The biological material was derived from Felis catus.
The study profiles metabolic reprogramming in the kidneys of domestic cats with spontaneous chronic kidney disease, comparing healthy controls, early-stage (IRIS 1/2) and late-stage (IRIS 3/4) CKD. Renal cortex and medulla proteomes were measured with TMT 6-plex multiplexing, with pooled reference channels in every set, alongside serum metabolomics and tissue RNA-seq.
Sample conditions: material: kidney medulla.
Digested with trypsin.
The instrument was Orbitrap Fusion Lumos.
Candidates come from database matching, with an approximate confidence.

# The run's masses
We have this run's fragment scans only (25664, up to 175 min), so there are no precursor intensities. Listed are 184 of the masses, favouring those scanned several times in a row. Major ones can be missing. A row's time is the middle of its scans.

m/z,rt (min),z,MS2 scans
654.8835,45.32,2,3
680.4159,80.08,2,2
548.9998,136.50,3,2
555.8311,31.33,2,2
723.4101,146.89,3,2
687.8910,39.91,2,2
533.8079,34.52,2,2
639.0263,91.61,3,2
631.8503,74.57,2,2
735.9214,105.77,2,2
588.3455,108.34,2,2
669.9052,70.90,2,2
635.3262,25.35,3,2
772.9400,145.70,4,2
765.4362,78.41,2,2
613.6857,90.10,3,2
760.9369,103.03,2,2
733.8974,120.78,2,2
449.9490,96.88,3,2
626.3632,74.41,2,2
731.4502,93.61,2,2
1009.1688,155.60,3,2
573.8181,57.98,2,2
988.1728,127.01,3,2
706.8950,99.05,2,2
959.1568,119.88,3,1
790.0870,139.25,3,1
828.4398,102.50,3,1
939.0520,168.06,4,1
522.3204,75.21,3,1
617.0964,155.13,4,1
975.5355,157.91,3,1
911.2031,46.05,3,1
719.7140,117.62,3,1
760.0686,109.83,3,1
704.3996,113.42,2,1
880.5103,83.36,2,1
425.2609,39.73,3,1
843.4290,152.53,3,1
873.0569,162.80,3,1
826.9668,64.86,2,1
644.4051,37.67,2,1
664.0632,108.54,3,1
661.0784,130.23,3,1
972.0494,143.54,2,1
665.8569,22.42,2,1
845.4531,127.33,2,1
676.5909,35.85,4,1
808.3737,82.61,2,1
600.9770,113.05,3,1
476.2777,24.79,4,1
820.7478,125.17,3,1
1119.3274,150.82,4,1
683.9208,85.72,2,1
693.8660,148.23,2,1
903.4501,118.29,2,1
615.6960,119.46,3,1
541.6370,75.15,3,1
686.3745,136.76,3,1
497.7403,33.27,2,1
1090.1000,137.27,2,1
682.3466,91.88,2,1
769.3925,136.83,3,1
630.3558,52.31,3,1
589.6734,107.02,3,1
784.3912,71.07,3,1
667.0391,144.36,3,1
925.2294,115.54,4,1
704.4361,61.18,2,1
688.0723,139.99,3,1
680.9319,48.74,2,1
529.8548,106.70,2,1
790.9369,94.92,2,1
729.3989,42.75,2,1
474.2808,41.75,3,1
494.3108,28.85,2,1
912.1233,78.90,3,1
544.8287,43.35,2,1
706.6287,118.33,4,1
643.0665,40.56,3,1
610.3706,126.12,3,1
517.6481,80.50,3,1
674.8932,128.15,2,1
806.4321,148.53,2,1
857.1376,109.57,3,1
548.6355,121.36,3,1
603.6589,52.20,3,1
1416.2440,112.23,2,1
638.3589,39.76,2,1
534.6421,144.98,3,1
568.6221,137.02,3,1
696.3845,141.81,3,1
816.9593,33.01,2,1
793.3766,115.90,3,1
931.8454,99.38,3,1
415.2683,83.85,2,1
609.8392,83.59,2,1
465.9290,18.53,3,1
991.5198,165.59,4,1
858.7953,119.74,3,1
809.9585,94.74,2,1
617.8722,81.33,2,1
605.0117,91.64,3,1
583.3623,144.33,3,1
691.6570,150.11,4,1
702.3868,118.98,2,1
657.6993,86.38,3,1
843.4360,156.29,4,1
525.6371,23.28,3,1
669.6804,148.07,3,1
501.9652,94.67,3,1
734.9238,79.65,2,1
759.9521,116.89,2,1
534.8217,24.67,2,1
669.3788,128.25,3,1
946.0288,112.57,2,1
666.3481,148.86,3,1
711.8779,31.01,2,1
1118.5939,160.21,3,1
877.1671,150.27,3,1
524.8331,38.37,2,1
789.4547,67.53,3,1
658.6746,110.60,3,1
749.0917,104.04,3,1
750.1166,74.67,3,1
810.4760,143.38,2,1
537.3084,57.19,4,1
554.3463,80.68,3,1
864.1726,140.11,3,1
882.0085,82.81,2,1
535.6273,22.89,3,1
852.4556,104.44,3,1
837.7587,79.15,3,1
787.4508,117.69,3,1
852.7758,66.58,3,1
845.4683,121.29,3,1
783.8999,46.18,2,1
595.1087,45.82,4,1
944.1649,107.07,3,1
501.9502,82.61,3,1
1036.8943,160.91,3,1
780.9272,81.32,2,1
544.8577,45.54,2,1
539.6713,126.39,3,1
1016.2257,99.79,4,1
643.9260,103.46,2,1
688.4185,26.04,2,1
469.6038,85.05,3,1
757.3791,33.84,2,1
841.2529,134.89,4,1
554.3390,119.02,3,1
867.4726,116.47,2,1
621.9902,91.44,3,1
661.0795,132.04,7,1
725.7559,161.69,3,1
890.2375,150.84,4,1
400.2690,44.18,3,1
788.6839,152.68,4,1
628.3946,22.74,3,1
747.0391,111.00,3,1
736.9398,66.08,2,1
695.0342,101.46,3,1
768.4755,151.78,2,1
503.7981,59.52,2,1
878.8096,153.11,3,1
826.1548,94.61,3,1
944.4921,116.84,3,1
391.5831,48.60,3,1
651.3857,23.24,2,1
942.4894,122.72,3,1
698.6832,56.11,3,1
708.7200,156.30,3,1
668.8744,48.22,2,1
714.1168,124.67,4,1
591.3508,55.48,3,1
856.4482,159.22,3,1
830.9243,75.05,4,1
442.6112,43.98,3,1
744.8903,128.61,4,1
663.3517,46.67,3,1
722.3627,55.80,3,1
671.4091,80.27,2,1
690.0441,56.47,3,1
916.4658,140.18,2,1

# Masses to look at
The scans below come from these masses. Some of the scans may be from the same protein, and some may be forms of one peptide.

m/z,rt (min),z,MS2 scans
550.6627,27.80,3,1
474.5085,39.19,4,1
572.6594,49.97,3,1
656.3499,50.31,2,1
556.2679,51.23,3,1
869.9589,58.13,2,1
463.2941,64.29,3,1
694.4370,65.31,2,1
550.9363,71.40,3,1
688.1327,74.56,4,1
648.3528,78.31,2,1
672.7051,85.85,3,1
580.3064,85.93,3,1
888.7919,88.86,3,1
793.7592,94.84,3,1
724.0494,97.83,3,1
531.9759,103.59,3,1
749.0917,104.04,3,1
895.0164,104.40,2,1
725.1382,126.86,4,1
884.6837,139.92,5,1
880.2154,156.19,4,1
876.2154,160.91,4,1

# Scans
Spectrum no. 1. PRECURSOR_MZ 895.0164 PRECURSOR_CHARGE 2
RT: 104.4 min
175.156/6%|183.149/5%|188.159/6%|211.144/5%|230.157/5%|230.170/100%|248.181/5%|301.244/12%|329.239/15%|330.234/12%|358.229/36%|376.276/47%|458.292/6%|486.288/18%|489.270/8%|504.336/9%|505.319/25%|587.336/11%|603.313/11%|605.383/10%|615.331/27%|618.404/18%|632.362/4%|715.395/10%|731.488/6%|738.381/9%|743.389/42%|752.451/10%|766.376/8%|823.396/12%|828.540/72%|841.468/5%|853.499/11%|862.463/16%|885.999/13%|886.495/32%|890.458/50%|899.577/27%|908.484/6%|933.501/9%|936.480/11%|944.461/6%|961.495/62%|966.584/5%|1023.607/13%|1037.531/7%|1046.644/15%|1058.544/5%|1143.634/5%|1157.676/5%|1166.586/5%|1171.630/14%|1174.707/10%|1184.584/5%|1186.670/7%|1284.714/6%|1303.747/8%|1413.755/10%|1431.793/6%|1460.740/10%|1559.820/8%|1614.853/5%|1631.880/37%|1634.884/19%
Shortlist:
#1 [TMT6plex]-QQEQFAPILEK[TMT6plex] 0.99
Source protein: Fatty acid synthase (FASN, A0ABI7YDG3)
Annotation: 376.276 -> y1, 505.319 -> y2, 618.404 -> y3, 731.488 -> y4, 828.540 -> y5, 899.577 -> y6, 1046.644 -> y7, 1174.707 -> y8, 1303.747 -> y9, 1431.793 -> y10, 358.229 -> b1, 486.288 -> b2, 615.331 -> b3, 743.389 -> b4, 890.458 -> b5, 961.495 -> b6, 1058.544 -> b7, 1171.630 -> b8, 1284.714 -> b9, 1413.755 -> b10, 1157.676 -> y8-NH3, 944.461 -> b6-NH3, 330.234 -> a1, 458.292 -> a2, 587.336 -> a3, 715.395 -> a4, 862.463 -> a5, 933.501 -> a6, 1143.634 -> a8, 183.149 -> int. PI-CO, 211.144 -> int. PI, 230.170 -> cleaved tag
Another precursor seems to contribute: [TMT6plex]-VC[Carbamidomethyl]NYGLTFTQK[TMT6plex], 2+, precursor 894.99. Ions: 489.270 -> b2, 504.336 -> y2, 603.313 -> b3, 605.383 -> y3, 752.451 -> y4, 766.376 -> b4, 823.396 -> b5, 853.499 -> y5, 936.480 -> b6, 966.584 -> y6, 1023.607 -> y7, 1037.531 -> b7, 1186.670 -> y8, 1460.740 -> y10

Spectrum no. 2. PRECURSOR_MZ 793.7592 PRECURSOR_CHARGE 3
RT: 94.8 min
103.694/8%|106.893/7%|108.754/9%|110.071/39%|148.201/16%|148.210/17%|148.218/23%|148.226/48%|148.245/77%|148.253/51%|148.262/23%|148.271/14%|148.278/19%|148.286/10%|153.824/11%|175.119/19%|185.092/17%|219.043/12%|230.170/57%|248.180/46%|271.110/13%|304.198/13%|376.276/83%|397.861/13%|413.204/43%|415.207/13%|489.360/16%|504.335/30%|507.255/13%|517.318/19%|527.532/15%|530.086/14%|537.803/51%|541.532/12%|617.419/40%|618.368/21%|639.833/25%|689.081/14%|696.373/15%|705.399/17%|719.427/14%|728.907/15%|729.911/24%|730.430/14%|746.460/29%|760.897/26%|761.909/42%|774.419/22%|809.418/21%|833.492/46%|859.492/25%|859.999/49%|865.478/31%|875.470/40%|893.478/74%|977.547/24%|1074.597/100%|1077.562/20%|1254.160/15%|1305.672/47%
Shortlist:
#1 [TMT6plex]-LSSTSSTPSLDPGSSELQK[TMT6plex] 0.99
Source protein: Fatty acid synthase (FASN, A0ABI7YDG3)
Annotation: 376.276 -> y1, 504.335 -> y2, 617.419 -> y3, 746.460 -> y4, 833.492 -> y5, 977.547 -> y7, 1074.597 -> y8, 537.803 -> y8^2, 517.318 -> b3, 618.368 -> b4, 705.399 -> b5, 893.478 -> b7, 1077.562 -> b9, 1305.672 -> b11, 774.419 -> b6-H2O, 875.470 -> b7-H2O, 865.478 -> a7, 413.204 -> int. PSLD, 230.170 -> cleaved tag

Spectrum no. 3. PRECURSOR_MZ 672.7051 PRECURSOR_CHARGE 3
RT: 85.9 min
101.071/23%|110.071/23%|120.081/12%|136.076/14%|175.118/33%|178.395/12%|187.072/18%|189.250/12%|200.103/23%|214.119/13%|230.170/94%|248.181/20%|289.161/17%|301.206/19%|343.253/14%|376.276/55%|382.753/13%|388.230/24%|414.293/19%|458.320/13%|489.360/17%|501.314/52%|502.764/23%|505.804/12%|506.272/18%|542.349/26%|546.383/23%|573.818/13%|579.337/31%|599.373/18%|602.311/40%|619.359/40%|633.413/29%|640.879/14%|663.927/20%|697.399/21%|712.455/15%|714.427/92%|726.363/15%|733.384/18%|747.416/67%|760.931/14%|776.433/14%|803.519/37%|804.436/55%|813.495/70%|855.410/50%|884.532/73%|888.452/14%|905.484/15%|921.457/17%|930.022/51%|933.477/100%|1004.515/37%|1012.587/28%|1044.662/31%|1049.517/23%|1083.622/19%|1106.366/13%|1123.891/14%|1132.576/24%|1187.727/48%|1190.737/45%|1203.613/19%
Shortlist:
#1 RVYSLQGEAQAVNVLVNR 0.99
Source protein: Fatty acid synthase (FASN, A0ABI7YDG3)
Annotation: 175.118 -> y1, 289.161 -> y2, 388.230 -> y3, 501.314 -> y4, 714.427 -> y6, 813.495 -> y7, 884.532 -> y8, 1012.587 -> y9, 1083.622 -> y10, 506.272 -> b4, 619.359 -> b5, 747.416 -> b6, 804.436 -> b7, 933.477 -> b8, 1004.515 -> b9, 502.764 -> b9^2, 1132.576 -> b10, 1203.613 -> b11, 602.311 -> b11^2, 697.399 -> y6-NH3, 120.081 -> b2-NH3^2, 905.484 -> a8, 187.072 -> int. GE, 200.103 -> int. AQ, 214.119 -> int. VN, 101.071 -> imm Q, 136.076 -> imm Y

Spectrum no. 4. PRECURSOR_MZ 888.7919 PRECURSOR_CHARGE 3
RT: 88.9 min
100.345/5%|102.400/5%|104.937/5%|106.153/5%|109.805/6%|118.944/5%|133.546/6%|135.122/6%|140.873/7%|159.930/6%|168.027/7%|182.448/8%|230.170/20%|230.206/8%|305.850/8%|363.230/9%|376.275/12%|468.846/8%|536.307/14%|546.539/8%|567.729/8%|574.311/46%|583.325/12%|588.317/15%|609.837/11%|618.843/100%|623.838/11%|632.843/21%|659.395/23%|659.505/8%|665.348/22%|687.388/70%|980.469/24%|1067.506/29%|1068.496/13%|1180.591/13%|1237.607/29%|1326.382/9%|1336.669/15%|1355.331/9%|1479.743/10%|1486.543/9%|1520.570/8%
Shortlist:
#1 [TMT6plex]-ETNIPPGTM[Oxidation]AAVGLSWEEC[Carbamidomethyl]K[TMT6plex] 0.65
#2 [TMT6plex]-ETNIPP[Oxidation]GTMAAVGLSWEEC[Carbamidomethyl]K[TMT6plex] 0.20
Source protein: Fatty acid synthase (FASN, A0ABI7YDG3)
Annotation, assuming the first: 376.275 -> y1, 536.307 -> y2, 665.348 -> y3, 980.469 -> y5, 1067.506 -> y6, 1180.591 -> y7, 1237.607 -> y8, 1336.669 -> y9, 574.311 -> b3, 687.388 -> b4, 659.395 -> a4, 230.170 -> cleaved tag

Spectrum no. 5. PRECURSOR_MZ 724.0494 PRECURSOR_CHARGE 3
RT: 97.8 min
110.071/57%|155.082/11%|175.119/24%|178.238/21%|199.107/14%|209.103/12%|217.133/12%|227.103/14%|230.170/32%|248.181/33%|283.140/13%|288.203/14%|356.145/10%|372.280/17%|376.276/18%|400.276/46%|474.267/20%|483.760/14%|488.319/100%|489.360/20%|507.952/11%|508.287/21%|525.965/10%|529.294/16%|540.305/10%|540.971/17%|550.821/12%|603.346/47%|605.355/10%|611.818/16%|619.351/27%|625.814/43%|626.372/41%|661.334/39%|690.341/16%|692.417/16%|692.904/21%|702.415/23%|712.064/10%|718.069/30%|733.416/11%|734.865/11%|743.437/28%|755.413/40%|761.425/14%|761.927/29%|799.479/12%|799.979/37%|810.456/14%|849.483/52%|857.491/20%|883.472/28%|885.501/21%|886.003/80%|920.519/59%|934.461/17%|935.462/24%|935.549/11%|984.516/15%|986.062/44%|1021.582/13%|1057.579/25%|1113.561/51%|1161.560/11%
Shortlist:
#1 [TMT6plex]-GLPEEQTEHAFVN[Deamidated]VLTR 0.99
Source protein: Fatty acid synthase (FASN, A0ABI7YDG3)
Annotation: 175.119 -> y1, 488.319 -> y4, 603.346 -> y5, 702.415 -> y6, 849.483 -> y7, 920.519 -> y8, 1057.579 -> y9, 529.294 -> y9^2, 400.276 -> b2, 626.372 -> b4, 755.413 -> b5, 883.472 -> b6, 984.516 -> b7, 1113.561 -> b8, 625.814 -> b9^2, 661.334 -> b10^2, 734.865 -> b11^2, 372.280 -> a2, 199.107 -> int. PE-CO, 209.103 -> int. HA, 227.103 -> int. PE, 356.145 -> int. PEE, 110.071 -> imm H, 230.170 -> cleaved tag

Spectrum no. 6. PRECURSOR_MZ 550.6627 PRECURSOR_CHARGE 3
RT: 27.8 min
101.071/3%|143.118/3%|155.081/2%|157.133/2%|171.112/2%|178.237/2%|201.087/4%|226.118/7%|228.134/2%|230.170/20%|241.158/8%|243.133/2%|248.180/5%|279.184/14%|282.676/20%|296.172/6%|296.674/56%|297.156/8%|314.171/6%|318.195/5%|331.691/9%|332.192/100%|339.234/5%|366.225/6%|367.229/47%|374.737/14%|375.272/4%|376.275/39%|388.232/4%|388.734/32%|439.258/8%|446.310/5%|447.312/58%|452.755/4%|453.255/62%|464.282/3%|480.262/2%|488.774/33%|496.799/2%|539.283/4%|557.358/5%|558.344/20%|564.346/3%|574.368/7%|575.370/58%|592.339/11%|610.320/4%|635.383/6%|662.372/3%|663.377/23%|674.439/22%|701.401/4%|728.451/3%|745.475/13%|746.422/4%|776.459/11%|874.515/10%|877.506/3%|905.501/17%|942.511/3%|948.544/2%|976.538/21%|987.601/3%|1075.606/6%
Shortlist:
#1 [TMT6plex]-HPQALEAVQAK[TMT6plex] 0.99
Source protein: Fatty acid synthase (FASN, A0ABI7YDG3)
Annotation: 376.275 -> y1, 447.312 -> y2, 575.370 -> y3, 674.439 -> y4, 745.475 -> y5, 874.515 -> y6, 987.601 -> y7, 367.229 -> b1, 464.282 -> b2, 592.339 -> b3, 296.674 -> b3^2, 663.377 -> b4, 332.192 -> b4^2, 776.459 -> b5, 388.734 -> b5^2, 905.501 -> b6, 453.255 -> b6^2, 976.538 -> b7, 488.774 -> b7^2, 1075.606 -> b8, 557.358 -> y3-H2O, 558.344 -> y3-NH3, 728.451 -> y5-NH3, 480.262 -> b7-NH3^2, 339.234 -> a1, 564.346 -> a3, 635.383 -> a4, 877.506 -> a6, 948.544 -> a7, 143.118 -> int. AV-CO, 171.112 -> int. AV, 201.087 -> int. EA, 226.118 -> int. PQ, 228.134 -> int. VQ, 243.133 -> int. LE, 297.156 -> int. PQA, 314.171 -> int. ALE, 539.283 -> int. PQALE, 610.320 -> int. PQALEA, 101.071 -> imm Q, 230.170 -> cleaved tag

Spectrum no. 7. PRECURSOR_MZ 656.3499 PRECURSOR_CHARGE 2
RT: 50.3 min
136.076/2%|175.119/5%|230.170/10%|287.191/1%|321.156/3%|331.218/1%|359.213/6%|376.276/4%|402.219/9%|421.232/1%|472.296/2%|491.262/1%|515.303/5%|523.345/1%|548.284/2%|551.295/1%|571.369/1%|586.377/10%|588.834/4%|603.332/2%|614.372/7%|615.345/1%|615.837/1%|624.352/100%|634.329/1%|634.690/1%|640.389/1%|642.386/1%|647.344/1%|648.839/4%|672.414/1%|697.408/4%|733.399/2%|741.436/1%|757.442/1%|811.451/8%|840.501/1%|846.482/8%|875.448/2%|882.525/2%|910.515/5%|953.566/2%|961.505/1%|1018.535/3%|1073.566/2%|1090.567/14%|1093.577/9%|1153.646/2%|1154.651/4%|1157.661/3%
Shortlist:
#1 [TMT6plex]-GDLVM[Oxidation]NVYR 0.90
Source protein: Fatty acid synthase (FASN, A0ABI7YDG3)
Annotation: 175.119 -> y1, 551.295 -> y4, 287.191 -> b1, 402.219 -> b2, 515.303 -> b3, 614.372 -> b4, 875.448 -> b6, 321.156 -> y2-NH3, 634.329 -> y5-CH4SO, 733.399 -> y6-CH4SO, 846.482 -> y7-CH4SO, 961.505 -> y8-CH4SO, 697.408 -> b5-CH4SO, 811.451 -> b6-CH4SO, 910.515 -> b7-CH4SO, 586.377 -> a4, 624.352 -> prec-CH4SO^2, 647.344 -> prec-H2O^2, 136.076 -> imm Y, 230.170 -> cleaved tag

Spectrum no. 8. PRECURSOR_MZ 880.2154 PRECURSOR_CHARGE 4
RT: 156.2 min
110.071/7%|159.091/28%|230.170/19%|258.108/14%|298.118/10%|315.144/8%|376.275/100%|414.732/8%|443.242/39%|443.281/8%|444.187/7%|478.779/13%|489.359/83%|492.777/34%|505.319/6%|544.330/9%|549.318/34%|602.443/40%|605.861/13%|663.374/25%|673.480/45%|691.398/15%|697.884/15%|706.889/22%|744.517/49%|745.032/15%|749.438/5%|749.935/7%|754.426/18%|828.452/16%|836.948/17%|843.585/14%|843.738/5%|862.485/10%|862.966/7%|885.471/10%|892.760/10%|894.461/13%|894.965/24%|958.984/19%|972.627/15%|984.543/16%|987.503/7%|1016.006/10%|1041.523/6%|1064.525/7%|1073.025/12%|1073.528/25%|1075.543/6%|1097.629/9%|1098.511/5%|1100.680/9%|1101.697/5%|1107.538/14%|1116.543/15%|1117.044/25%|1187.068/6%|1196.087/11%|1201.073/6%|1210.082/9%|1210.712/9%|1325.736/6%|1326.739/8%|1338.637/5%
Shortlist:
#1 [TMT6plex]-NVTFHGVLLDSLM[Oxidation]DEGGNSWQEVAALLK[TMT6plex] 0.99
Source protein: Fatty acid synthase (FASN, A0ABI7YDG3)
Annotation: 376.275 -> y1, 489.359 -> y2, 602.443 -> y3, 673.480 -> y4, 744.517 -> y5, 843.585 -> y6, 972.627 -> y7, 1100.680 -> y8, 443.281 -> b2, 544.330 -> b3, 691.398 -> b4, 828.452 -> b5, 414.732 -> b5^2, 885.471 -> b6, 443.242 -> b6^2, 984.543 -> b7, 492.777 -> b7^2, 1097.629 -> b8, 549.318 -> b8^2, 1210.712 -> b9, 605.861 -> b9^2, 1325.736 -> b10, 663.374 -> b10^2, 706.889 -> b11^2, 836.948 -> b13^2, 894.461 -> b14^2, 958.984 -> b15^2, 987.503 -> b16^2, 1016.006 -> b17^2, 1073.025 -> b18^2, 1116.543 -> b19^2, 697.884 -> b11-H2O^2, 754.426 -> b12-H2O^2, 1107.538 -> b19-H2O^2, 1201.073 -> b20-NH3^2, 258.108 -> int. QE, 315.144 -> int. WQ, 444.187 -> int. WQE, 110.071 -> imm H, 159.091 -> imm W, 230.170 -> cleaved tag, 894.965 -> b14^2 isotope, 1073.528 -> b18^2 isotope, 1117.044 -> b19^2 isotope, 1326.739 -> b10 isotope

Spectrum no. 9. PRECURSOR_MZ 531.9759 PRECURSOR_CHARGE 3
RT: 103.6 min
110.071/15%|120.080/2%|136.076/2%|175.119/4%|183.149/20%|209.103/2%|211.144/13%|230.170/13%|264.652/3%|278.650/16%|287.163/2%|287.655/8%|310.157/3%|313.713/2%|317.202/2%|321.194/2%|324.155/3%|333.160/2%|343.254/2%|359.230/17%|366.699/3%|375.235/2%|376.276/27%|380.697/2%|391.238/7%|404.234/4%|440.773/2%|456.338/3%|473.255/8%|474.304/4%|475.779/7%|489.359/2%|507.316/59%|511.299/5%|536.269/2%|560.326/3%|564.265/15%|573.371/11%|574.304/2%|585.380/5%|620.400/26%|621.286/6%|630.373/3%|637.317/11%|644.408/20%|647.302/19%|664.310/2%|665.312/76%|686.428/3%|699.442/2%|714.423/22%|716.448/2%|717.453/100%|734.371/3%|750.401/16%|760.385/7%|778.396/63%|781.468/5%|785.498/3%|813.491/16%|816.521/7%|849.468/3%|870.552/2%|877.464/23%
Shortlist:
#1 [TMT6plex]-SSC[Carbamidomethyl]TIVPLMK[TMT6plex] 0.99
Source protein: Fatty acid synthase (FASN, A0ABI7YDG3)
Annotation: 376.276 -> y1, 507.316 -> y2, 620.400 -> y3, 717.453 -> y4, 359.230 -> y4^2, 816.521 -> y5, 317.202 -> b1, 404.234 -> b2, 564.265 -> b3, 665.312 -> b4, 778.396 -> b5, 877.464 -> b6, 699.442 -> y4-H2O, 647.302 -> b4-H2O, 760.385 -> b5-H2O, 536.269 -> a3, 637.317 -> a4, 750.401 -> a5, 849.468 -> a6, 183.149 -> int. PL-CO, 211.144 -> int. PL, 230.170 -> cleaved tag

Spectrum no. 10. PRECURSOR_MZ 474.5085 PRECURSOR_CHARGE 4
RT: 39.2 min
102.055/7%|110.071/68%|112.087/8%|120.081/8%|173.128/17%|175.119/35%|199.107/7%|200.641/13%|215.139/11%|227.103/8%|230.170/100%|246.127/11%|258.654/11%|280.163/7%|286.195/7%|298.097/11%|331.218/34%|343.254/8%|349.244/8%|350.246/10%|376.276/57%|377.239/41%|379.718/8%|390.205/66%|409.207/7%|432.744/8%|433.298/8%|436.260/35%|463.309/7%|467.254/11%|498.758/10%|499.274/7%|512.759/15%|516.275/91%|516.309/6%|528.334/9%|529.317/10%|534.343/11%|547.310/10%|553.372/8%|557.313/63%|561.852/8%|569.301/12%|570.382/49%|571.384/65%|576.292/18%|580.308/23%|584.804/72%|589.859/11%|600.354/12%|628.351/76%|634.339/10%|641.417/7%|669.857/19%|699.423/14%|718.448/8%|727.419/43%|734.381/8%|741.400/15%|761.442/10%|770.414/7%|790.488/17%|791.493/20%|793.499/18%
Shortlist:
#1 [TMT6plex]-TPEAVHC[Carbamidomethyl]LLEQGRR 0.98
Source protein: Fatty acid synthase (FASN, A0ABI7YDG3)
Annotation: 175.119 -> y1, 258.654 -> y4^2, 379.718 -> y6^2, 436.260 -> y7^2, 516.275 -> y8^2, 584.804 -> y9^2, 390.205 -> y9^3, 634.339 -> y10^2, 669.857 -> y11^2, 734.381 -> y12^2, 331.218 -> b1, 557.313 -> b3, 628.351 -> b4, 727.419 -> b5, 432.744 -> b6^2, 512.759 -> b7^2, 569.301 -> b8^2, 499.274 -> y4-NH3, 741.400 -> y6-NH3, 576.292 -> y9-NH3^2, 529.317 -> a3, 600.354 -> a4, 699.423 -> a5, 199.107 -> int. PE-CO, 227.103 -> int. PE, 298.097 -> int. HC[Carbamidomethyl], 102.055 -> imm E, 110.071 -> imm H, 112.087 -> imm R-NH3, 230.170 -> cleaved tag

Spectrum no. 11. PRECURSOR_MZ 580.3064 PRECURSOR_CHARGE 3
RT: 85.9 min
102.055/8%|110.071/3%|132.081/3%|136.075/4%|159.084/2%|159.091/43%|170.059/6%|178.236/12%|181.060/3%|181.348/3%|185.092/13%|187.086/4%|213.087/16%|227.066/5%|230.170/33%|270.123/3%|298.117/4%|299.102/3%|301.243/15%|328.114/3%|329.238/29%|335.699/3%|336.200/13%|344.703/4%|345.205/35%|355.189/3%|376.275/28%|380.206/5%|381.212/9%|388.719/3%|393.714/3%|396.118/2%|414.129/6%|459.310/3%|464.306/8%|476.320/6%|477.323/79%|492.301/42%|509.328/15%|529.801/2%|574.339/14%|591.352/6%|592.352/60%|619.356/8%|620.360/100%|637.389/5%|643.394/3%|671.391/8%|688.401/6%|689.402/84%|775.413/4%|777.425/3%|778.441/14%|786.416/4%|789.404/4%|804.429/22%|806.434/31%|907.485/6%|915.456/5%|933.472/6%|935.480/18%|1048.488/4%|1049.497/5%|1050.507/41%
Shortlist:
#1 [TMT6plex]-VYQWEDPDTK[TMT6plex] 0.99
Source protein: Fatty acid synthase (FASN, A0ABI7YDG3)
Annotation: 376.275 -> y1, 477.323 -> y2, 592.352 -> y3, 689.402 -> y4, 345.205 -> y4^2, 804.429 -> y5, 933.472 -> y6, 329.238 -> b1, 492.301 -> b2, 620.360 -> b3, 806.434 -> b4, 935.480 -> b5, 1050.507 -> b6, 459.310 -> y2-H2O, 574.339 -> y3-H2O, 671.391 -> y4-H2O, 336.200 -> y4-H2O^2, 786.416 -> y5-H2O, 393.714 -> y5-H2O^2, 915.456 -> y6-H2O, 301.243 -> a1, 464.306 -> a2, 778.441 -> a4, 907.485 -> a5, 185.092 -> int. DP-CO, 213.087 -> int. DP, 328.114 -> int. DPD, 102.055 -> imm E, 136.075 -> imm Y, 159.091 -> imm W, 230.170 -> cleaved tag

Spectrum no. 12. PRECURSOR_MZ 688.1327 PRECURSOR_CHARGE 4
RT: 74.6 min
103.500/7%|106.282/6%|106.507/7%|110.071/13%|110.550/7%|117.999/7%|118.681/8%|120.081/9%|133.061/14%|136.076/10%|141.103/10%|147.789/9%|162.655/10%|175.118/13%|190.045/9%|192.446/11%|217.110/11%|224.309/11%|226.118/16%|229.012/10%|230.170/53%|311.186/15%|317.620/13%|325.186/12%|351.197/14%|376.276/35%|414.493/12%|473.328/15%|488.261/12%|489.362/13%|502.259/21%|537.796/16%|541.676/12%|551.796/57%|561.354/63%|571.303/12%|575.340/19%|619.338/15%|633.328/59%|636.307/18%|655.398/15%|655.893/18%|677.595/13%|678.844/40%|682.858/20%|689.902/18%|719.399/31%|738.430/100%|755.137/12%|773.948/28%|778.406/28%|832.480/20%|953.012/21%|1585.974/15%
Shortlist:
#1 [TMT6plex]-M[Oxidation]VVSGLDGAQAPQEPPK[TMT6plex]QGLPR 0.90
Source protein: Fatty acid synthase (FASN, A0ABI7YDG3)
Annotation: 175.118 -> y1, 561.354 -> y8^2, 689.902 -> y10^2, 738.430 -> y11^2, 773.948 -> y12^2, 575.340 -> b3, 719.399 -> b5, 832.480 -> b6, 655.398 -> b5-CH4SO, 230.170 -> cleaved tag

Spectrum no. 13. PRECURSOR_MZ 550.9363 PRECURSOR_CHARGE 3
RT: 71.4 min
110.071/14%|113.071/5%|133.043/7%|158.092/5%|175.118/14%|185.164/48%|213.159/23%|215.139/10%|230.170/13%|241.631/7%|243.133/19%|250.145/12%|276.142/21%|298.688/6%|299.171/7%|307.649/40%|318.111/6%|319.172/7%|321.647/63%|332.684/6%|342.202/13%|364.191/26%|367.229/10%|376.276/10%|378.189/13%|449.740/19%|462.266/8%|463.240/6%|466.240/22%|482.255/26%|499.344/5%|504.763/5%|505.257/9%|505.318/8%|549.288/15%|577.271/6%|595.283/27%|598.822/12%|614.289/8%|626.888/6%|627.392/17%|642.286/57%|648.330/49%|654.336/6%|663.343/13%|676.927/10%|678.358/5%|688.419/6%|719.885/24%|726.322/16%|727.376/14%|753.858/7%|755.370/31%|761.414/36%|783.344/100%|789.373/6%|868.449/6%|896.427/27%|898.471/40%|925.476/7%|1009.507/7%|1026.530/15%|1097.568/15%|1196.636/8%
Shortlist:
#1 [TMT6plex]-HDC[Carbamidomethyl]LLGMEFSGR 0.99
Source protein: Fatty acid synthase (FASN, A0ABI7YDG3)
Annotation: 175.118 -> y1, 319.172 -> y3, 466.240 -> y4, 595.283 -> y5, 726.322 -> y6, 783.344 -> y7, 896.427 -> y8, 1009.507 -> y9, 505.257 -> y9^2, 367.229 -> b1, 482.255 -> b2, 241.631 -> b2^2, 642.286 -> b3, 321.647 -> b3^2, 755.370 -> b4, 378.189 -> b4^2, 868.449 -> b5, 925.476 -> b6, 463.240 -> b6^2, 158.092 -> y1-NH3, 577.271 -> y5-H2O, 614.289 -> a3, 727.376 -> a4, 318.111 -> int. GME, 110.071 -> imm H, 133.043 -> imm C(cam), 230.170 -> cleaved tag

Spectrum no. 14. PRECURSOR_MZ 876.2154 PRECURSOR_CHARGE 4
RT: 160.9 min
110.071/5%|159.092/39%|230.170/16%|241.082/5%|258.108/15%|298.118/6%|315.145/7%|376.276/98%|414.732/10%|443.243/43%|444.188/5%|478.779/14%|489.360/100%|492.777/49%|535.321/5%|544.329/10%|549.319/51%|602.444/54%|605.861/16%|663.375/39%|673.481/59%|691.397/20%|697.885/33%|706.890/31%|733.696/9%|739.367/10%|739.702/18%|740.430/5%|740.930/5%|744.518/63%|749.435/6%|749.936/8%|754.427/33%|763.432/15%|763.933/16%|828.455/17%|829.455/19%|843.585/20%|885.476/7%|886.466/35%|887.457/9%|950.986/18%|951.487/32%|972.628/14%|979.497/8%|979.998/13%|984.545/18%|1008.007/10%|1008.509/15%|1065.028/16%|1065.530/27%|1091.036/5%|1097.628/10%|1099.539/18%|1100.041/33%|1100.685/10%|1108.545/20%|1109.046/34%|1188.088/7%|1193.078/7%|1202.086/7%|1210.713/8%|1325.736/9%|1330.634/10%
Against scan 8, the neutral mass is about 16.00 Da lighter. Shared peaks include that scan's y1, y2, y3, y4, y5, y6, y7 and y8. Moved by the same mass, divided by the ion's charge: scan 8's b14^2 to 886.466, b15^2 to 950.986, b16^2 to 979.497, b17^2 to 1008.007, b18^2 to 1065.028.
Shortlist:
#1 [TMT6plex]-NVTFHGVLLDSLMDEGGNSWQEVAALLK[TMT6plex] 0.99
Source protein: Fatty acid synthase (FASN, A0ABI7YDG3)
Annotation: 376.276 -> y1, 489.360 -> y2, 602.444 -> y3, 673.481 -> y4, 744.518 -> y5, 843.585 -> y6, 972.628 -> y7, 1100.685 -> y8, 544.329 -> b3, 691.397 -> b4, 828.455 -> b5, 414.732 -> b5^2, 885.476 -> b6, 443.243 -> b6^2, 984.545 -> b7, 492.777 -> b7^2, 1097.628 -> b8, 549.319 -> b8^2, 1210.713 -> b9, 605.861 -> b9^2, 1325.736 -> b10, 663.375 -> b10^2, 706.890 -> b11^2, 763.432 -> b12^2, 886.466 -> b14^2, 950.986 -> b15^2, 979.497 -> b16^2, 1008.007 -> b17^2, 1065.028 -> b18^2, 1108.545 -> b19^2, 763.933 -> y12-H2O^2, 979.998 -> y16-H2O^2, 697.885 -> b11-H2O^2, 754.427 -> b12-H2O^2, 1099.539 -> b19-H2O^2, 1100.041 -> b19-NH3^2, 1193.078 -> b20-NH3^2, 258.108 -> int. QE, 315.145 -> int. WQ, 444.188 -> int. WQE, 110.071 -> imm H, 159.092 -> imm W, 230.170 -> cleaved tag, 951.487 -> b15^2 isotope, 1008.509 -> b17^2 isotope, 1065.530 -> b18^2 isotope, 1109.046 -> b19^2 isotope

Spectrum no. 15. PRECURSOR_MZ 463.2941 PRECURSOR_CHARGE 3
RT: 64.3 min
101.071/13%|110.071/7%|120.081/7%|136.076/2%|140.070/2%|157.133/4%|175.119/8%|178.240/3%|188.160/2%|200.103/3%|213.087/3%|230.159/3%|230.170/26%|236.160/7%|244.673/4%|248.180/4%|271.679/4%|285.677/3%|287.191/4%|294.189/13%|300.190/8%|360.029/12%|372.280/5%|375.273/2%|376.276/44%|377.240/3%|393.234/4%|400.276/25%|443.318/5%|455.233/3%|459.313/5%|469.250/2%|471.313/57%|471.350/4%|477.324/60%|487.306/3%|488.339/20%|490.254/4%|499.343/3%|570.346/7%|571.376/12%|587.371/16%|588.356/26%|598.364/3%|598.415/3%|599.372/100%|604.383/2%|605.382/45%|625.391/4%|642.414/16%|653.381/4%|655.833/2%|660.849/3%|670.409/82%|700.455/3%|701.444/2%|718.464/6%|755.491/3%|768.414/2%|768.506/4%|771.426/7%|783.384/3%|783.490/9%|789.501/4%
Shortlist:
#1 [TMT6plex]-GLAQALQTK[TMT6plex] 0.99
Source protein: Fatty acid synthase (FASN, A0ABI7YDG3)
Annotation: 376.276 -> y1, 477.324 -> y2, 605.382 -> y3, 718.464 -> y4, 789.501 -> y5, 287.191 -> b1, 400.276 -> b2, 471.313 -> b3, 599.372 -> b4, 670.409 -> b5, 783.490 -> b6, 459.313 -> y2-H2O, 230.159 -> y2-H2O^2, 587.371 -> y3-H2O, 588.356 -> y3-NH3, 294.189 -> y3-H2O^2, 700.455 -> y4-H2O, 701.444 -> y4-NH3, 653.381 -> b5-NH3, 372.280 -> a2, 443.318 -> a3, 571.376 -> a4, 642.414 -> a5, 200.103 -> int. AQ, 101.071 -> imm Q, 230.170 -> cleaved tag

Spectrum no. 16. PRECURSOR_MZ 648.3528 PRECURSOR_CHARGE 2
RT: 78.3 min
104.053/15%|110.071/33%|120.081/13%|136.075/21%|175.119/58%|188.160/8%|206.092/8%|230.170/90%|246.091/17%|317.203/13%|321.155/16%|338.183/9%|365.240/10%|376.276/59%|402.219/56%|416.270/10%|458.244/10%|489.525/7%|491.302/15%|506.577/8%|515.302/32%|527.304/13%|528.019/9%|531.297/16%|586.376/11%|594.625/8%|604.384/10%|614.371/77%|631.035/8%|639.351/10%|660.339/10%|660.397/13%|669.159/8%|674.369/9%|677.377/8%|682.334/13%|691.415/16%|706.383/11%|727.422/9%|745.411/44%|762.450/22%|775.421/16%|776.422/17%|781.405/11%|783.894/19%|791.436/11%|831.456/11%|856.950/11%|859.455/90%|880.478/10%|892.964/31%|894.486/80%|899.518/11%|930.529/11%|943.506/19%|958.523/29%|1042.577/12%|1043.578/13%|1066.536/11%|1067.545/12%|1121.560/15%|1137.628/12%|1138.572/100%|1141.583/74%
Against scan 7, this peptide measures about 15.99 Da lighter. Shared peaks include that scan's b2, b3, b4 and y1. Shifted by that mass: scan 7's b6 to 859.455.
Shortlist:
#1 [TMT6plex]-GDLVMNVYR 0.99
Source protein: Fatty acid synthase (FASN, A0ABI7YDG3)
Annotation: 175.119 -> y1, 338.183 -> y2, 682.334 -> y5, 781.405 -> y6, 894.486 -> y7, 402.219 -> b2, 515.302 -> b3, 614.371 -> b4, 745.411 -> b5, 859.455 -> b6, 958.523 -> b7, 321.155 -> y2-NH3, 586.376 -> a4, 831.456 -> a6, 930.529 -> a7, 639.351 -> prec-H2O^2, 458.244 -> int. LVMN, 104.053 -> imm M, 136.075 -> imm Y, 230.170 -> cleaved tag

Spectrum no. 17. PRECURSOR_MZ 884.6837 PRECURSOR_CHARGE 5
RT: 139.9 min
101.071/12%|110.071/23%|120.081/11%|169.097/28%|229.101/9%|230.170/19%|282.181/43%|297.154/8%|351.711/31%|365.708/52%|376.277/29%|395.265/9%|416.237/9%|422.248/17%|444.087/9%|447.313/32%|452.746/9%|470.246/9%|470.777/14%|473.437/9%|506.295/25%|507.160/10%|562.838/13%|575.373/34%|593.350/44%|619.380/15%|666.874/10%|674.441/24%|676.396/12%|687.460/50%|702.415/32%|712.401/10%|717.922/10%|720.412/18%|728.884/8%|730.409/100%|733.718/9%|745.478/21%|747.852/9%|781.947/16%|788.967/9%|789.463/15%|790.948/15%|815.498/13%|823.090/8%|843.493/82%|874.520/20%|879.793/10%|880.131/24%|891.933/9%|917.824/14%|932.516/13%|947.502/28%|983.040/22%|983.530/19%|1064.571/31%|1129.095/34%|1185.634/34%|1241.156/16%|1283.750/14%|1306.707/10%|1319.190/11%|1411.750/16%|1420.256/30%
Compared with scan 6, the neutral mass is about 2769.42 Da heavier. Shared peaks include that scan's y1, y2, y3, y4, y5 and y6.
Shortlist:
#1 [TMT6plex]-LYSHIPALLNTQPMLQLEYTATDRHPQALEAVQAK[TMT6plex] 0.99
Source protein: Fatty acid synthase (FASN, A0ABI7YDG3)
Annotation: 376.277 -> y1, 447.313 -> y2, 575.373 -> y3, 674.441 -> y4, 745.478 -> y5, 874.520 -> y6, 1283.750 -> y10, 788.967 -> y12^2, 932.516 -> y15^2, 983.040 -> y16^2, 1064.571 -> y17^2, 1129.095 -> y18^2, 1185.634 -> y19^2, 1420.256 -> y23^2, 593.350 -> b3, 730.409 -> b4, 365.708 -> b4^2, 843.493 -> b5, 422.248 -> b5^2, 470.777 -> b6^2, 506.295 -> b7^2, 562.838 -> b8^2, 619.380 -> b9^2, 676.396 -> b10^2, 790.948 -> b12^2, 1241.156 -> y20-NH3^2, 1411.750 -> y23-NH3^2, 712.401 -> b4-H2O, 717.922 -> b11-H2O^2, 781.947 -> b12-H2O^2, 702.415 -> a4, 815.498 -> a5, 169.097 -> int. PA, 229.101 -> int. PM, 282.181 -> int. IPA, 297.154 -> int. PQA, 395.265 -> int. IPAL, 470.246 -> int. QPML, 101.071 -> imm Q, 110.071 -> imm H, 230.170 -> cleaved tag, 789.463 -> y12^2 isotope

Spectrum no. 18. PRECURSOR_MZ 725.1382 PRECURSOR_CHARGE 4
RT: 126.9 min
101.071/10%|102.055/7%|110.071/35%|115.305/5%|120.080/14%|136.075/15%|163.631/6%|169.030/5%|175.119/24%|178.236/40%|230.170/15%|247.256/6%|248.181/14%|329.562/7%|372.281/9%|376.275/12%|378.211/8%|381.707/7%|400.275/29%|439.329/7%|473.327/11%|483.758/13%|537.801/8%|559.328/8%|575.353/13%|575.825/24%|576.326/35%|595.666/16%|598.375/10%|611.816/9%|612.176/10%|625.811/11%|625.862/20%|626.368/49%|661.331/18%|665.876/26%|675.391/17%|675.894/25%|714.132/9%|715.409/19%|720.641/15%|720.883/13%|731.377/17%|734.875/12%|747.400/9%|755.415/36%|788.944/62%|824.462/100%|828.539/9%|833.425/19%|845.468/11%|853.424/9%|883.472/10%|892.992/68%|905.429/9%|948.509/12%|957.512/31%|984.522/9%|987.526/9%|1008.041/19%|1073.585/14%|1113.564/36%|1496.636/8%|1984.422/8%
Against scan 5, this peptide measures about 727.40 Da heavier. Shared peaks include that scan's b5, b6, b7, b8, b9^2, b10^2, b11^2 and y1. Moved by the same mass, divided by the ion's charge: that scan's y9^2 to 892.992 (y16^2 here).
Shortlist:
#1 [TMT6plex]-GLPEEQTEHAFVNVLTRGDLSSIR 0.99
Source protein: Fatty acid synthase (FASN, A0ABI7YDG3)
Annotation: 175.119 -> y1, 575.353 -> y5, 747.400 -> y7, 665.876 -> y12^2, 715.409 -> y13^2, 788.944 -> y14^2, 824.462 -> y15^2, 892.992 -> y16^2, 595.666 -> y16^3, 957.512 -> y17^2, 1008.041 -> y18^2, 833.425 -> y22^3, 400.275 -> b2, 626.368 -> b4, 755.415 -> b5, 883.472 -> b6, 984.522 -> b7, 1113.564 -> b8, 625.811 -> b9^2, 661.331 -> b10^2, 734.875 -> b11^2, 987.526 -> y9-NH3, 948.509 -> y17-H2O^2, 372.281 -> a2, 598.375 -> a4, 720.641 -> prec-H2O^4, 720.883 -> prec-NH3^4, 101.071 -> imm Q, 102.055 -> imm E, 110.071 -> imm H, 120.080 -> imm F, 230.170 -> cleaved tag

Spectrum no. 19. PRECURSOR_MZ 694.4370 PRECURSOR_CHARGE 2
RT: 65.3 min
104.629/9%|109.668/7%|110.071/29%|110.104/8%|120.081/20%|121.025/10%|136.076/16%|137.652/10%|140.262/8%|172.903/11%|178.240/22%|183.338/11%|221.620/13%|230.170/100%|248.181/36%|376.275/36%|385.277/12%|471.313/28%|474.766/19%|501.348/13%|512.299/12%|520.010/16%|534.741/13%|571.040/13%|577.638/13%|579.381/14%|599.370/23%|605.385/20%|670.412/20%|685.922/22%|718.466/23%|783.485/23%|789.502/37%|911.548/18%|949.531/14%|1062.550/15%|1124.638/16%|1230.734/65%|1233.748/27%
The same neutral mass as scan 15, in a different charge state. Recurring here: that scan's b3, b4, b5, b6, y1, y3, y4 and y5.
Shortlist:
#1 [TMT6plex]-GLAQALQTK[TMT6plex] 0.99
Source protein: Fatty acid synthase (FASN, A0ABI7YDG3)
Annotation: 376.275 -> y1, 605.385 -> y3, 718.466 -> y4, 789.502 -> y5, 471.313 -> b3, 599.370 -> b4, 670.412 -> b5, 783.485 -> b6, 911.548 -> b7, 685.922 -> prec-NH3^2, 230.170 -> cleaved tag

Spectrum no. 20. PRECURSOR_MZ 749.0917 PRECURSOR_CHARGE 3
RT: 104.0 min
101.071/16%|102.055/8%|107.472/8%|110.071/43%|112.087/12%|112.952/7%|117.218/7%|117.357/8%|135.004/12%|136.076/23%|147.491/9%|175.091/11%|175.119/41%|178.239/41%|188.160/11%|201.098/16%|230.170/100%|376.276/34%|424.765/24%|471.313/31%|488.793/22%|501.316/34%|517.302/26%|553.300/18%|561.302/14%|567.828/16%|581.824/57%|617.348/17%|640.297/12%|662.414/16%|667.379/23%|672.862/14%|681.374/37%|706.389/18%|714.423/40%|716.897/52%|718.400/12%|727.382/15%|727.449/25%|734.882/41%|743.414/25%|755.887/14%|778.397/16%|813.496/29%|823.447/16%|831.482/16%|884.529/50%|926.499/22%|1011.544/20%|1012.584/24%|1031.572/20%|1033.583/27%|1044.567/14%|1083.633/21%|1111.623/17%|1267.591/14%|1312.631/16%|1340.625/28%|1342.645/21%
Relative to scan 3, this peptide measures about 229.16 Da heavier. Shared peaks include scan 3's y1, y4, y6, y7, y8, y9 and y10. Shifted by that mass, divided by the ion's charge: scan 3's b7 to 1033.583, b9^2 to 617.348, b11^2 to 716.897.
Shortlist:
#1 [TMT6plex]-RVYSLQGEAQAVNVLVNR 0.99
Source protein: Fatty acid synthase (FASN, A0ABI7YDG3)
Annotation: 175.119 -> y1, 501.316 -> y4, 714.423 -> y6, 813.496 -> y7, 884.529 -> y8, 1012.584 -> y9, 1083.633 -> y10, 424.765 -> b5^2, 488.793 -> b6^2, 1033.583 -> b7, 517.302 -> b7^2, 581.824 -> b8^2, 617.348 -> b9^2, 681.374 -> b10^2, 716.897 -> b11^2, 823.447 -> b13^2, 718.400 -> b4-NH3, 831.482 -> b5-NH3, 672.862 -> b10-NH3^2, 743.414 -> prec-NH3^3, 101.071 -> imm Q, 102.055 -> imm E, 112.087 -> imm R-NH3, 136.076 -> imm Y, 230.170 -> cleaved tag

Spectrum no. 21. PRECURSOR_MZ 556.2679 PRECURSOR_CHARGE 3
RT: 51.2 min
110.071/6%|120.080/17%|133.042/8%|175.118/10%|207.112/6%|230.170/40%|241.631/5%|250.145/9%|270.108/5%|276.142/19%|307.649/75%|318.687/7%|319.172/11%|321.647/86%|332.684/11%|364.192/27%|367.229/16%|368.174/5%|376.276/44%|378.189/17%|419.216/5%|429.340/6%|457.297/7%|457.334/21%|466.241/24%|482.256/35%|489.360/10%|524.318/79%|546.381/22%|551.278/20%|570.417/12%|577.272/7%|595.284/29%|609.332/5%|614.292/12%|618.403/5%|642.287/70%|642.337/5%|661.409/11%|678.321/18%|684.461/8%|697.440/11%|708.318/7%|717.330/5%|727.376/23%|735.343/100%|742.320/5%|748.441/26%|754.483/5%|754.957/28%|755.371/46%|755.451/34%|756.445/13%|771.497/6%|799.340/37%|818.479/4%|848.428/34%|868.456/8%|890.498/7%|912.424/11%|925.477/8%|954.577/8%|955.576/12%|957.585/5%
Relative to scan 13, this peptide measures about 15.99 Da heavier. Recurring here: scan 13's b4, b4^2, b5, b6, y1, y3, y4 and y5. Moved by the same mass: scan 13's y6 to 742.320, y7 to 799.340, y8 to 912.424.
Shortlist:
#1 [TMT6plex]-HDC[Carbamidomethyl]LLGM[Oxidation]EFSGR 0.99
Source protein: Fatty acid synthase (FASN, A0ABI7YDG3)
Annotation: 175.118 -> y1, 319.172 -> y3, 466.241 -> y4, 595.284 -> y5, 742.320 -> y6, 799.340 -> y7, 912.424 -> y8, 367.229 -> b1, 482.256 -> b2, 241.631 -> b2^2, 642.287 -> b3, 321.647 -> b3^2, 755.371 -> b4, 378.189 -> b4^2, 868.456 -> b5, 925.477 -> b6, 577.272 -> y5-H2O, 678.321 -> y6-CH4SO, 735.343 -> y7-CH4SO, 848.428 -> y8-CH4SO, 614.292 -> a3, 727.376 -> a4, 110.071 -> imm H, 120.080 -> imm F, 133.042 -> imm C(cam), 230.170 -> cleaved tag

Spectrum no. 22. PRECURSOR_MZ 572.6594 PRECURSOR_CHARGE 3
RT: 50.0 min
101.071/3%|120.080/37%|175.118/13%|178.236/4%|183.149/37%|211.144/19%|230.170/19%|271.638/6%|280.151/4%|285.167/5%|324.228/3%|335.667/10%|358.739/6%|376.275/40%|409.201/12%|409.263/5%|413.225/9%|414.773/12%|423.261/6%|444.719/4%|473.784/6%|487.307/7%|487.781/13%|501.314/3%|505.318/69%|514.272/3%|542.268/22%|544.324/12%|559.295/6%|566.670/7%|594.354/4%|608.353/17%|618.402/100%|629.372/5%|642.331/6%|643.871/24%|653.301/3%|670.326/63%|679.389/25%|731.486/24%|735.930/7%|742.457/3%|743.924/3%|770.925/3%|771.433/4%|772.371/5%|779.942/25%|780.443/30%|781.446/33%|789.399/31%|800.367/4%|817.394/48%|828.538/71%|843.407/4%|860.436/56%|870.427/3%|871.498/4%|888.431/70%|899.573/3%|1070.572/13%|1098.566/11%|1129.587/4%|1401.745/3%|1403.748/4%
Against scan 1, the neutral mass is about 73.06 Da lighter. Shared peaks include scan 1's y1, y2, y3, y4, y5 and y6. Shifted by that mass: that scan's b1 to 285.167 (b2 here), b2 to 413.225 (b3 here), b3 to 542.268 (b4 here), b4 to 670.326 (b5 here), b5 to 817.394 (b6 here).
Shortlist:
#1 RQQEQFAPILEK[TMT6plex] 0.99
Source protein: Fatty acid synthase (FASN, A0ABI7YDG3)
Annotation: 376.275 -> y1, 505.318 -> y2, 618.402 -> y3, 731.486 -> y4, 828.538 -> y5, 414.773 -> y5^2, 899.573 -> y6, 285.167 -> b2, 413.225 -> b3, 542.268 -> b4, 271.638 -> b4^2, 670.326 -> b5, 335.667 -> b5^2, 817.394 -> b6, 409.201 -> b6^2, 888.431 -> b7, 444.719 -> b7^2, 1098.566 -> b9, 487.307 -> y2-H2O, 771.433 -> y11-H2O^2, 653.301 -> b5-NH3, 800.367 -> b6-NH3, 870.427 -> b7-H2O, 514.272 -> a4, 642.331 -> a5, 789.399 -> a6, 860.436 -> a7, 1070.572 -> a9, 183.149 -> int. PI-CO, 211.144 -> int. PI, 324.228 -> int. PIL, 101.071 -> imm Q, 120.080 -> imm F, 230.170 -> cleaved tag

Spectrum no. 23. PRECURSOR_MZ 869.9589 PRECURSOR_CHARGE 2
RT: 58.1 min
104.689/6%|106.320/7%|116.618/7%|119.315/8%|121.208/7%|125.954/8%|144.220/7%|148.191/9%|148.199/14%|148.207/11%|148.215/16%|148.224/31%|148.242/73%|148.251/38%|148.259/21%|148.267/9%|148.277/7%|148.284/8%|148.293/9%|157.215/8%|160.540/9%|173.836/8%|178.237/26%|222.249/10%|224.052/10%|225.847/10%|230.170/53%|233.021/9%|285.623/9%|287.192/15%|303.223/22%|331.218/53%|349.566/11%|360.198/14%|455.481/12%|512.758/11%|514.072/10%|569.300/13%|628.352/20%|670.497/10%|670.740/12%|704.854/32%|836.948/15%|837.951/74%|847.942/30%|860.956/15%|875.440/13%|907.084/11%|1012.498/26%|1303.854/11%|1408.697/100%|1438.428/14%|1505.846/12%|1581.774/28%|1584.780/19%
Compared with scan 10, this peptide measures about 156.10 Da lighter. Recurring here: that scan's b1, b4, b7^2 and b8^2.
Shortlist:
#1 [TMT6plex]-TPEAVHC[Carbamidomethyl]LLEQGR 0.99
Source protein: Fatty acid synthase (FASN, A0ABI7YDG3)
Annotation: 360.198 -> y3, 875.440 -> y7, 1012.498 -> y8, 1408.697 -> y12, 704.854 -> y12^2, 331.218 -> b1, 628.352 -> b4, 512.758 -> b7^2, 569.300 -> b8^2, 303.223 -> a1, 860.956 -> prec-H2O^2, 230.170 -> cleaved tag

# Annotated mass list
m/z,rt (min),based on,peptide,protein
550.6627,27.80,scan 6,[TMT6plex]-HPQALEAVQAK[TMT6plex],FASN
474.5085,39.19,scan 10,[TMT6plex]-TPEAVHC[Carbamidomethyl]LLEQGRR,FASN
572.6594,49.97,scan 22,RQQEQFAPILEK[TMT6plex],FASN
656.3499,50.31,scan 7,[TMT6plex]-GDLVM[Oxidation]NVYR,FASN
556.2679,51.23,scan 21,[TMT6plex]-HDC[Carbamidomethyl]LLGM[Oxidation]EFSGR,FASN
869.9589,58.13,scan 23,[TMT6plex]-TPEAVHC[Carbamidomethyl]LLEQGR,FASN
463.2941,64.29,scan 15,[TMT6plex]-GLAQALQTK[TMT6plex],FASN
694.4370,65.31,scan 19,[TMT6plex]-GLAQALQTK[TMT6plex],FASN
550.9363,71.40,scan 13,[TMT6plex]-HDC[Carbamidomethyl]LLGMEFSGR,FASN
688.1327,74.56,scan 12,[TMT6plex]-M[Oxidation]VVSGLDGAQAPQEPPK[TMT6plex]QGLPR,FASN
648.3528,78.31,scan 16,[TMT6plex]-GDLVMNVYR,FASN
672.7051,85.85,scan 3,RVYSLQGEAQAVNVLVNR,FASN
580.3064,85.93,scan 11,[TMT6plex]-VYQWEDPDTK[TMT6plex],FASN
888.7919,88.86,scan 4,[TMT6plex]-ETNIPPGTM[Oxidation]AAVGLSWEEC[Carbamidomethyl]K[TMT6plex] (site uncertain),FASN
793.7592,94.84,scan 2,[TMT6plex]-LSSTSSTPSLDPGSSELQK[TMT6plex],FASN
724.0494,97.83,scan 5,[TMT6plex]-GLPEEQTEHAFVN[Deamidated]VLTR,FASN
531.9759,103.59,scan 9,[TMT6plex]-SSC[Carbamidomethyl]TIVPLMK[TMT6plex],FASN
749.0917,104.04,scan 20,[TMT6plex]-RVYSLQGEAQAVNVLVNR,FASN
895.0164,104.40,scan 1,[TMT6plex]-QQEQFAPILEK[TMT6plex],FASN
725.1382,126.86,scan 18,[TMT6plex]-GLPEEQTEHAFVNVLTRGDLSSIR,FASN
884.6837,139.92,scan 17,[TMT6plex]-LYSHIPALLNTQPMLQLEYTATDRHPQALEAVQAK[TMT6plex],FASN
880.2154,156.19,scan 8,[TMT6plex]-NVTFHGVLLDSLM[Oxidation]DEGGNSWQEVAALLK[TMT6plex],FASN
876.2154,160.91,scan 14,[TMT6plex]-NVTFHGVLLDSLMDEGGNSWQEVAALLK[TMT6plex],FASN

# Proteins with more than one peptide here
- Scans 1, 2, 3, 4, 5, 6, 7, 8, 9, 10, 11, 12, 13, 14, 15, 16, 17, 18, 19, 20, 21, 22 and 23: 18 peptides of Fatty acid synthase (FASN, A0ABI7YDG3). These scans cover residues 583-596, 765-784, 930-939, 1112-1121, 1220-1237, 1260-1271, 1298-1306, 1314-1335, 1407-1441, 1632-1650, 1654-1662, 1677-1700, 1750-1761 and 1943-1970 of its 2668 residues.